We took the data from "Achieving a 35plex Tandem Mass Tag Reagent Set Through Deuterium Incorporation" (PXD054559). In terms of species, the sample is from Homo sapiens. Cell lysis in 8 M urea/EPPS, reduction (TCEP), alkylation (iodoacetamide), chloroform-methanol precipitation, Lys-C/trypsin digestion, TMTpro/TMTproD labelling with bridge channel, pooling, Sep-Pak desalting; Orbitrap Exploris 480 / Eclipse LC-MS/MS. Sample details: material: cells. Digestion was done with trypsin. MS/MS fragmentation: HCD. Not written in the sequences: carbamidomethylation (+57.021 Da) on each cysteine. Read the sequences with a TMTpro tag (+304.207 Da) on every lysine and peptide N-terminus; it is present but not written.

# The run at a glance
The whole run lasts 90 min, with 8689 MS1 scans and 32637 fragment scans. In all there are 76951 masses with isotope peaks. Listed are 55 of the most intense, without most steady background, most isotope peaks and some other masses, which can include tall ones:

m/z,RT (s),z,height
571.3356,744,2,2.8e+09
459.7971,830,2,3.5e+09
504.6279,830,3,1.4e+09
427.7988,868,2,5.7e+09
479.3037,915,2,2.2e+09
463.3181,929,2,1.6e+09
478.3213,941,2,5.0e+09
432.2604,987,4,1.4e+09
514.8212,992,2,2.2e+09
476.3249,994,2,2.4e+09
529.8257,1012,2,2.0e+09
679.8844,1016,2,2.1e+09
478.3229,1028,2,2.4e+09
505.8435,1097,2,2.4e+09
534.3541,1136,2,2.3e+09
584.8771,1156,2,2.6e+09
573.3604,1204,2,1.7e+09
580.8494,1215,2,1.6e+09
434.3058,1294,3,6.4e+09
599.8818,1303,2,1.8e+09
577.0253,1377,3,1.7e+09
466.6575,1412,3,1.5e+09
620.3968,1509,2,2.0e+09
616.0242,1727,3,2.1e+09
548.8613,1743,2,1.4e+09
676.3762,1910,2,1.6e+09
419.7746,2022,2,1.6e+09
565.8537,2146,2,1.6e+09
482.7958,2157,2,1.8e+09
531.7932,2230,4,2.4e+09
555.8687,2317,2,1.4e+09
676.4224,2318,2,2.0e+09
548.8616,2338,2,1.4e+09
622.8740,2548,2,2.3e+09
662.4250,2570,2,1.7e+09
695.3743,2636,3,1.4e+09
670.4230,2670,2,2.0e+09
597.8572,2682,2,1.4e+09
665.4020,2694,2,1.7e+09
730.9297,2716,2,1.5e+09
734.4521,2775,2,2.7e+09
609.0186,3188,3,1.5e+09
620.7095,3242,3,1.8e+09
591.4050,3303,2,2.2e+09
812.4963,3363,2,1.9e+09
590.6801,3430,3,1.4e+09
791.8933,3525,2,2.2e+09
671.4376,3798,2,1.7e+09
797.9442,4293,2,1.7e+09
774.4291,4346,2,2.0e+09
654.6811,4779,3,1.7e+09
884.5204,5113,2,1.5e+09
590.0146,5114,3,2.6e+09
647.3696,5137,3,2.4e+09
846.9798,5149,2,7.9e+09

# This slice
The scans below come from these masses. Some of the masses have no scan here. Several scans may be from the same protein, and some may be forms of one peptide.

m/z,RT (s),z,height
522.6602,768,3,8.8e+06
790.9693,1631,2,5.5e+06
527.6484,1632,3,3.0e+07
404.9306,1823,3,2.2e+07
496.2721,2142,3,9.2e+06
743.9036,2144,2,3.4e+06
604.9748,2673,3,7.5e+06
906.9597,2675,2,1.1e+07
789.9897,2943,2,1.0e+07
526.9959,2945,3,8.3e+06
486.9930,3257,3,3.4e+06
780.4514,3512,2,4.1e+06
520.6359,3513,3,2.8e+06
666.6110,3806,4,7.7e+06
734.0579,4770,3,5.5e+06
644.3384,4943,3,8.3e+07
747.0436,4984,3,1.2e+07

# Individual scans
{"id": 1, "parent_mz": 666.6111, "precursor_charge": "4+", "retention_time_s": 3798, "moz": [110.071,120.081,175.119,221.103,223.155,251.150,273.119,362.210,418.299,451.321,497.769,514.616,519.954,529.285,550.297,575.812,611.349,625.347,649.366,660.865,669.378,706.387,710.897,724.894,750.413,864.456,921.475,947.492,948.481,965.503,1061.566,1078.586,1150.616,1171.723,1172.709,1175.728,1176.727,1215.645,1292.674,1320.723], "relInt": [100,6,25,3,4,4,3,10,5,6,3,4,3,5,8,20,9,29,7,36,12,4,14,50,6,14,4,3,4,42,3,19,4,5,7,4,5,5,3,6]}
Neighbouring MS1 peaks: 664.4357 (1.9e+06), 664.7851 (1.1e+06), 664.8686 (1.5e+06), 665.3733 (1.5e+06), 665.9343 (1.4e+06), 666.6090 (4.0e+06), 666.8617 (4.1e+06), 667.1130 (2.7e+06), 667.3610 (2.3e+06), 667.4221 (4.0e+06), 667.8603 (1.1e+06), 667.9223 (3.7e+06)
Fragment assignments: 175.12 [y1], 550.30 [y4], 649.37 [y5], 750.41 [y6], 864.46 [y7], 965.50 [y8], 1078.59 [y9], 1215.65 [y10], 362.21 [b3^2], 497.77 [b6^2], 1150.62 [b8], 575.81 [b8^2], 625.35 [b9^2], 1320.72 [b10], 660.87 [b10^2], 724.89 [b11^2], 529.29 [b12^3], 273.12 [y2-NH3], 947.49 [y8-H2O], 948.48 [y8-NH3], 1061.57 [y9-NH3], 706.39 [b3-NH3], 223.16 [internal HL-CO], 251.15 [internal HL], 110.07 [imm. H], 120.08 [imm. F]
Peptide call: FRDPSSVGVAQHLTNTVFIDR
Posterior probability: 99%

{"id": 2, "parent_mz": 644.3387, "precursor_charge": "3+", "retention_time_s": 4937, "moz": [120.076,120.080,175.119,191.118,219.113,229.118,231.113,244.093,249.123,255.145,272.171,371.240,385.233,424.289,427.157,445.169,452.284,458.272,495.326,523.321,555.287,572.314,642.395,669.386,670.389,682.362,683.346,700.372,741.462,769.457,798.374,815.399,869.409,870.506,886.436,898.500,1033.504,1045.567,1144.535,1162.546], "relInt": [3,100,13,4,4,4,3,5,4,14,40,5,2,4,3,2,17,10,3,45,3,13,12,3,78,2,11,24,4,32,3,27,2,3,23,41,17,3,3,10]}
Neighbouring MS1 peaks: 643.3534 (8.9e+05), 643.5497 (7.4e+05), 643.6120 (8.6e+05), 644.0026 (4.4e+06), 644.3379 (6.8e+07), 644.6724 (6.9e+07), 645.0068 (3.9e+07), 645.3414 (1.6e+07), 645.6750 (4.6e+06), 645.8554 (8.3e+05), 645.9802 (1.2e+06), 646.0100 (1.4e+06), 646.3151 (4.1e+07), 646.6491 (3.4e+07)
Fragment assignments: 175.12 [y1], 272.17 [y2], 371.24 [y3], 458.27 [y4], 572.31 [y5], 700.37 [y6], 815.40 [y7], 886.44 [y8], 1033.50 [y9], 1162.55 [y10], 452.28 [b1], 523.32 [b2], 670.39 [b3], 769.46 [b4], 898.50 [b5], 1045.57 [b6], 255.15 [y2-NH3], 555.29 [y5-NH3], 682.36 [y6-H2O], 683.35 [y6-NH3], 798.37 [y7-NH3], 869.41 [y8-NH3], 1144.54 [y10-H2O], 424.29 [a1], 495.33 [a2], 642.40 [a3], 741.46 [a4], 870.51 [a5], 191.12 [internal AF-CO], 219.11 [internal AF], 229.12 [internal VE], 244.09 [internal DQ], 445.17 [internal DQNS], 120.08 [imm. F]
Peptide call: FAFVEFADQNSVPR
Posterior probability: 99%

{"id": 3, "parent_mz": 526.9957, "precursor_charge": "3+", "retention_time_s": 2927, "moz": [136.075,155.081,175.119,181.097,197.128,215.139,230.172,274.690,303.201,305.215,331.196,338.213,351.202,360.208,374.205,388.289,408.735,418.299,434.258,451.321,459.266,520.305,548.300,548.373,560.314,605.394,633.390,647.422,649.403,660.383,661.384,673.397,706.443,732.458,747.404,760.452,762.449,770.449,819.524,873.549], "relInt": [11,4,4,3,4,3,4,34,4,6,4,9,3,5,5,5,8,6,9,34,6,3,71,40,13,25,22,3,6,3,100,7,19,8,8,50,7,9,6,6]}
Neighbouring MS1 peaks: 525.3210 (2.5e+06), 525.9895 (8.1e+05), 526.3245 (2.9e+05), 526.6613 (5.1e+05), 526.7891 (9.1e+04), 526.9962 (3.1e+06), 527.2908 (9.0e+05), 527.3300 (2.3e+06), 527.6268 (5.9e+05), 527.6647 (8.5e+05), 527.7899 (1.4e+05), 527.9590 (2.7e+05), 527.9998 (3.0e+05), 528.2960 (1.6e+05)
Fragment assignments: 451.32 [y1], 548.37 [y2], 274.69 [y2^2], 605.39 [y3], 303.20 [y3^2], 706.44 [y4], 819.52 [y5], 434.26 [b1], 548.30 [b2], 661.38 [b3], 760.45 [b4], 520.31 [a2], 633.39 [a3], 732.46 [a4], 155.08 [internal GP], 197.13 [internal LT-H2O], 215.14 [internal LT], 305.22 [tag ion]
Peptide call: ENLVLTGPK
Posterior probability: 99%

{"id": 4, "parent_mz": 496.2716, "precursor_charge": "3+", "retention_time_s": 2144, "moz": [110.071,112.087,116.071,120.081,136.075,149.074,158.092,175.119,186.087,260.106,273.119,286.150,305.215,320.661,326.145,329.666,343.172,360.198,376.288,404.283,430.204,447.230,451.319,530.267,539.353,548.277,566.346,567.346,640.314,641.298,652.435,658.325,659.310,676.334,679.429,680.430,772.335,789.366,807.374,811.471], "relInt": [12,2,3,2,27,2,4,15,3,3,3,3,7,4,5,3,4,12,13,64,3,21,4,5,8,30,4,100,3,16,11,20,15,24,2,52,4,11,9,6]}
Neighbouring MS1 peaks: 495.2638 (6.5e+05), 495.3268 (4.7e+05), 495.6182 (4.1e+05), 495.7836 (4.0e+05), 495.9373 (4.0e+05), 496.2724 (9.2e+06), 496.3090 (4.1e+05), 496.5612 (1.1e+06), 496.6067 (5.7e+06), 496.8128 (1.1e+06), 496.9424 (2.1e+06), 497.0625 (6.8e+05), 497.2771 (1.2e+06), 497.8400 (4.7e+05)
Fragment assignments: 175.12 [y1], 360.20 [y3], 447.23 [y4], 548.28 [y5], 676.33 [y6], 807.37 [y7], 404.28 [b1], 567.35 [b2], 680.43 [b3], 811.47 [b4], 158.09 [y1-NH3], 286.15 [y2-NH3], 343.17 [y3-NH3], 430.20 [y4-NH3], 530.27 [y5-H2O], 658.33 [y6-H2O], 659.31 [y6-NH3], 329.67 [y6-H2O^2], 789.37 [y7-H2O], 376.29 [a1], 539.35 [a2], 652.44 [a3], 186.09 [internal GQ], 260.11 [internal MQ], 273.12 [internal SGQ], 112.09 [imm. R-NH3], 136.08 [imm. Y], 305.22 [tag ion]
Peptide call: VYLMQTSGQR
Posterior probability: 99%

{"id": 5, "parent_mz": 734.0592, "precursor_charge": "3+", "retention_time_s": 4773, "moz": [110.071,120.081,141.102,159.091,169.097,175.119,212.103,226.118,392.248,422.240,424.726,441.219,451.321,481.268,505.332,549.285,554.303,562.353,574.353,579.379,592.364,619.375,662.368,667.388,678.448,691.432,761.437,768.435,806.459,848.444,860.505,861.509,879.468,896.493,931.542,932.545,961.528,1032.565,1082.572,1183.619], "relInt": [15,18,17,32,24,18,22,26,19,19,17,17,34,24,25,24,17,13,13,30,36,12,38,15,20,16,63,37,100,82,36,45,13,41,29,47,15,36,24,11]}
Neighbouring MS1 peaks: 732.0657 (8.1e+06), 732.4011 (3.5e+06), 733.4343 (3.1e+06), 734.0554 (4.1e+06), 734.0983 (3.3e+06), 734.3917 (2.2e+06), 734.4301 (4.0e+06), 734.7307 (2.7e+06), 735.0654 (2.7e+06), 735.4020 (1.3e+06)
Fragment assignments: 175.12 [y1], 441.22 [y3], 554.30 [y4], 667.39 [y5], 768.44 [y6], 896.49 [y7], 1082.57 [y8], 1183.62 [y9], 392.25 [b1], 505.33 [b2], 592.36 [b3], 691.43 [b4], 806.46 [b5], 879.47 [y7-NH3], 574.35 [b3-H2O], 110.07 [imm. H], 159.09 [imm. W]
Peptide call: SLSVDPNTWQTLLHER
Posterior probability: 99%

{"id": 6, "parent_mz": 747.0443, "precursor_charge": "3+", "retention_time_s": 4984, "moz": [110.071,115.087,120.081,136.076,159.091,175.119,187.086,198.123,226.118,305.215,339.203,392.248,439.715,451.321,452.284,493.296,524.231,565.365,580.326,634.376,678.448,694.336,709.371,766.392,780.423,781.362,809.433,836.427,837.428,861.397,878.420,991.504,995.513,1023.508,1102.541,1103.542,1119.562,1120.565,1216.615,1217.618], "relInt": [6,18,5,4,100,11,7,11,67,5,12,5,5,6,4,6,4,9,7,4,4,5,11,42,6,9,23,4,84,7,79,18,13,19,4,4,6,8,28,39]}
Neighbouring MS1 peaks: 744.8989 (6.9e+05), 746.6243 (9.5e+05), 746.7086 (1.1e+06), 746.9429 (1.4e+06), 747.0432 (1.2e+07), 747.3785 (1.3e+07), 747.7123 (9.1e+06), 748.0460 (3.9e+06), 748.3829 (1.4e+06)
Fragment assignments: 175.12 [y1], 524.23 [y4], 694.34 [y6], 781.36 [y7], 878.42 [y8], 439.72 [y8^2], 991.50 [y9], 1119.56 [y10], 1216.62 [y11], 392.25 [b1], 493.30 [b2], 580.33 [b3], 709.37 [b4], 766.39 [b5], 837.43 [b6], 1023.51 [b7], 1120.57 [b8], 861.40 [y8-NH3], 1102.54 [b8-H2O], 809.43 [a6], 995.51 [a7], 198.12 [internal PQ-CO], 226.12 [internal PQ], 339.20 [internal PQL], 159.09 [imm. W], 305.22 [tag ion], 1103.54 [b8-H2O 13C], 1217.62 [y11 13C]
Peptide call: STSEGAWPQLPSGLSMMR
Posterior probability: 99%

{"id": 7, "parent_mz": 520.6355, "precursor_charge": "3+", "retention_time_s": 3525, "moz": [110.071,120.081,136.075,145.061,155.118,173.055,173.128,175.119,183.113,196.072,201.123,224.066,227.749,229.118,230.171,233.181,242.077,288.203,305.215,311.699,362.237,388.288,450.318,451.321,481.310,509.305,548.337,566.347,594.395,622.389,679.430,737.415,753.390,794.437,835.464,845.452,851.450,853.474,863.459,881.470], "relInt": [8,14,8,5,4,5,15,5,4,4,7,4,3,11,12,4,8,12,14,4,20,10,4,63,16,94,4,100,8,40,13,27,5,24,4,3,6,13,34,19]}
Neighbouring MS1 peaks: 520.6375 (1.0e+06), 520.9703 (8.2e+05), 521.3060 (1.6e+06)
Fragment assignments: 451.32 [y1], 566.35 [y2], 679.43 [y3], 362.24 [b1], 509.31 [b2], 622.39 [b3], 737.42 [b4], 794.44 [b5], 881.47 [b6], 548.34 [y2-H2O], 863.46 [b6-H2O], 481.31 [a2], 594.40 [a3], 853.47 [a6], 145.06 [internal GS], 173.06 [internal DG], 173.13 [internal SL-CO], 183.11 [internal SL-H2O], 201.12 [internal SL], 229.12 [internal LD], 120.08 [imm. F], 305.22 [tag ion]
Peptide call: GFLDGSLDK
Posterior probability: 99%

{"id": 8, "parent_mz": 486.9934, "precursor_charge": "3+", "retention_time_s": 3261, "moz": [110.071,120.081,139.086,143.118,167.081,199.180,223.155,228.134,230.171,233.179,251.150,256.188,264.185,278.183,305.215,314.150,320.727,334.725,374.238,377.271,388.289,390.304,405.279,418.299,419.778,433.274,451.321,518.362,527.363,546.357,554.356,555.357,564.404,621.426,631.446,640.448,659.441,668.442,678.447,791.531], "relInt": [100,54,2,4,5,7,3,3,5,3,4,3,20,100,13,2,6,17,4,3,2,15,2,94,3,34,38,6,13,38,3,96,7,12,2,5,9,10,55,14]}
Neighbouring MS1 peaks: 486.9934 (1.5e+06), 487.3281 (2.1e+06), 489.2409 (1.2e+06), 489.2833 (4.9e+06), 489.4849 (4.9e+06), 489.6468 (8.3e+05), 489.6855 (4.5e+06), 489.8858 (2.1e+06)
Fragment assignments: 451.32 [y1], 564.40 [y2], 621.43 [y3], 678.45 [y4], 791.53 [y5], 418.30 [b1], 555.36 [b2], 278.18 [b2^2], 668.44 [b3], 334.73 [b3^2], 419.78 [b5^2], 390.30 [a1], 527.36 [a2], 640.45 [a3], 223.16 [internal HL-CO], 228.13 [internal IGG], 251.15 [internal HL], 110.07 [imm. H], 305.22 [tag ion]
Peptide call: IHLIGGIK
Posterior probability: 99%

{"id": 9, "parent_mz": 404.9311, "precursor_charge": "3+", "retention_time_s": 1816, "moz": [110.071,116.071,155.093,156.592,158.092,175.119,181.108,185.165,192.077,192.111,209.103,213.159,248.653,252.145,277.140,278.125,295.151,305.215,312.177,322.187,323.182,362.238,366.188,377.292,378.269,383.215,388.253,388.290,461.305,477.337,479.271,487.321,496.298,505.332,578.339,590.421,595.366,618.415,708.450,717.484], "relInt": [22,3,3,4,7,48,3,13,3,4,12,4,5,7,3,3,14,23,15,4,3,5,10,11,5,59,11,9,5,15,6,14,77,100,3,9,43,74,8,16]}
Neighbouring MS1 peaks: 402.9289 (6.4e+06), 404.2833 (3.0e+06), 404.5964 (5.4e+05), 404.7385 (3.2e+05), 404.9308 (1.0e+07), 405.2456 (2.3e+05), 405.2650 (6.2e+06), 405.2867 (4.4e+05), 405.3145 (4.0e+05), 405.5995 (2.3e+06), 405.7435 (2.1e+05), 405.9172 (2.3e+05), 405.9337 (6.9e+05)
Fragment assignments: 175.12 [y1], 312.18 [y2], 156.59 [y2^2], 383.22 [y3], 192.11 [y3^2], 496.30 [y4], 248.65 [y4^2], 595.37 [y5], 708.45 [y6], 505.33 [b2], 618.42 [b3], 717.48 [b4], 158.09 [y1-NH3], 295.15 [y2-NH3], 366.19 [y3-NH3], 479.27 [y4-NH3], 578.34 [y5-NH3], 487.32 [b2-H2O], 378.27 [a1], 477.34 [a2], 590.42 [a3], 181.11 [internal AH-CO], 185.17 [internal VL-CO], 209.10 [internal AH], 213.16 [internal VL], 322.19 [internal IAH], 110.07 [imm. H], 305.22 [tag ion]
Peptide call: TVLVIAHR
Posterior probability: 99%

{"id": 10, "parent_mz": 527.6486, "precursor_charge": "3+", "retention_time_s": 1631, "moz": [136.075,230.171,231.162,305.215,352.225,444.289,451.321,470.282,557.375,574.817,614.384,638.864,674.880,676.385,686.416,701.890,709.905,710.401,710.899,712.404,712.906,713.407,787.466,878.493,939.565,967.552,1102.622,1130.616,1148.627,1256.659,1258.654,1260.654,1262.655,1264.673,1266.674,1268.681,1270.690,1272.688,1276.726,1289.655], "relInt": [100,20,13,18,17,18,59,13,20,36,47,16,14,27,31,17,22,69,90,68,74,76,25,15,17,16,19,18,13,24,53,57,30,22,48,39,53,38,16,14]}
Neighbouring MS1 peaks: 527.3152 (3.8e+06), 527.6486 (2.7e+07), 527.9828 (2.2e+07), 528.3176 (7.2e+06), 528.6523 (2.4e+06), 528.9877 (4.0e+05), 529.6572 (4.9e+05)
Fragment assignments: 451.32 [y1], 614.38 [y2], 878.49 [y4], 231.16 [b1^2], 352.23 [b3^2], 967.55 [b5], 1130.62 [b6], 1102.62 [y6-H2O], 557.38 [b2-NH3], 686.42 [b3-NH3], 787.47 [b4-NH3], 939.57 [a5], 136.08 [imm. Y], 305.22 [tag ion]
Peptide call: RLETYYK
Posterior probability: 98%

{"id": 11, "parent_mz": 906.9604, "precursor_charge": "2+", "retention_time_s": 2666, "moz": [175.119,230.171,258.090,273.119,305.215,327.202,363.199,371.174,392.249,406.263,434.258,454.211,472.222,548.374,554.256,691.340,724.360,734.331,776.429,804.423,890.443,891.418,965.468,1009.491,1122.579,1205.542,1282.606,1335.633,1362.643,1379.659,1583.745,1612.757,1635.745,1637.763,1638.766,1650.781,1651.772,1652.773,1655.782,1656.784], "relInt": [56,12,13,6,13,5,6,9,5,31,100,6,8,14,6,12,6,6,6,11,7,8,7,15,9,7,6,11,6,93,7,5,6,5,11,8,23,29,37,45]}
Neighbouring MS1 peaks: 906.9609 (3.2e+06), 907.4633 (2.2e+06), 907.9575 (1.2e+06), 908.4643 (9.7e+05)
Fragment assignments: 175.12 [y1], 554.26 [y4], 724.36 [y6], 1009.49 [y9], 1122.58 [y10], 1282.61 [y11], 1379.66 [y12], 434.26 [b1], 691.34 [b3], 804.42 [b4], 273.12 [y2-NH3], 890.44 [y8-H2O], 891.42 [y8-NH3], 1362.64 [y12-NH3], 406.26 [a1], 776.43 [a4], 258.09 [internal PC], 371.17 [internal PCI], 472.22 [internal PCIT], 305.22 [tag ion]
Peptide call: EPCITPSGITYDR
Posterior probability: 99%

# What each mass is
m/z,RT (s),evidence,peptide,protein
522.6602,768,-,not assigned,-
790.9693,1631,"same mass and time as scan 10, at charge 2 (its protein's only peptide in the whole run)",RLETYYK,AK1 (rests on one peptide)
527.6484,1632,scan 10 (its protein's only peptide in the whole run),RLETYYK,AK1 (rests on one peptide)
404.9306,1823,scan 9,TVLVIAHR,ABCB10 (or a close relative)
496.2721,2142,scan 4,VYLMQTSGQR,ABCB10
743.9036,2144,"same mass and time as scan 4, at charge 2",VYLMQTSGQR,ABCB10
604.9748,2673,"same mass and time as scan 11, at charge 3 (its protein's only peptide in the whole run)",EPCITPSGITYDR,STUB1 (rests on one peptide)
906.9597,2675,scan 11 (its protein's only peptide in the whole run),EPCITPSGITYDR,STUB1 (rests on one peptide)
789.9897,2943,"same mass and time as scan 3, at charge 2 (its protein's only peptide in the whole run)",ENLVLTGPK,YTHDC2 (rests on one peptide)
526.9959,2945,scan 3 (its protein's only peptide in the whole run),ENLVLTGPK,YTHDC2 (rests on one peptide)
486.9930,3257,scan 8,IHLIGGIK,FBH1
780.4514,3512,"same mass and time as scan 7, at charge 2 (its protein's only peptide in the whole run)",GFLDGSLDK,CYP20A1 (rests on one peptide)
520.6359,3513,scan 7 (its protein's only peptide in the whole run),GFLDGSLDK,CYP20A1 (rests on one peptide)
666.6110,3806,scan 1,FRDPSSVGVAQHLTNTVFIDR,SREK1
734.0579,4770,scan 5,SLSVDPNTWQTLLHER,GSDMD
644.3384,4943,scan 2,FAFVEFADQNSVPR,SREK1 (or a close relative)
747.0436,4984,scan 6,STSEGAWPQLPSGLSMMR,GSDMD

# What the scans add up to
- Scans 1 and 2: 2 peptides of Isoform 2 of Splicing regulatory glutamine/lysine-rich protein 1 (SREK1, Q8WXA9-2). These scans cover residues 69-89 and 224-237 of its 624 residues. 1 of the peptides could also come from a close relative.
- Scans 4 and 9: 2 peptides of ATP-binding cassette sub-family B member 10, mitochondrial (ABCB10, Q9NRK6). These scans cover residues 233-242 and 684-691 of its 738 residues. 1 of the peptides could also come from a close relative.
- Scans 5 and 6: 2 peptides of Gasdermin-D (GSDMD, P57764). These scans cover residues 122-137 and 250-267 of its 484 residues.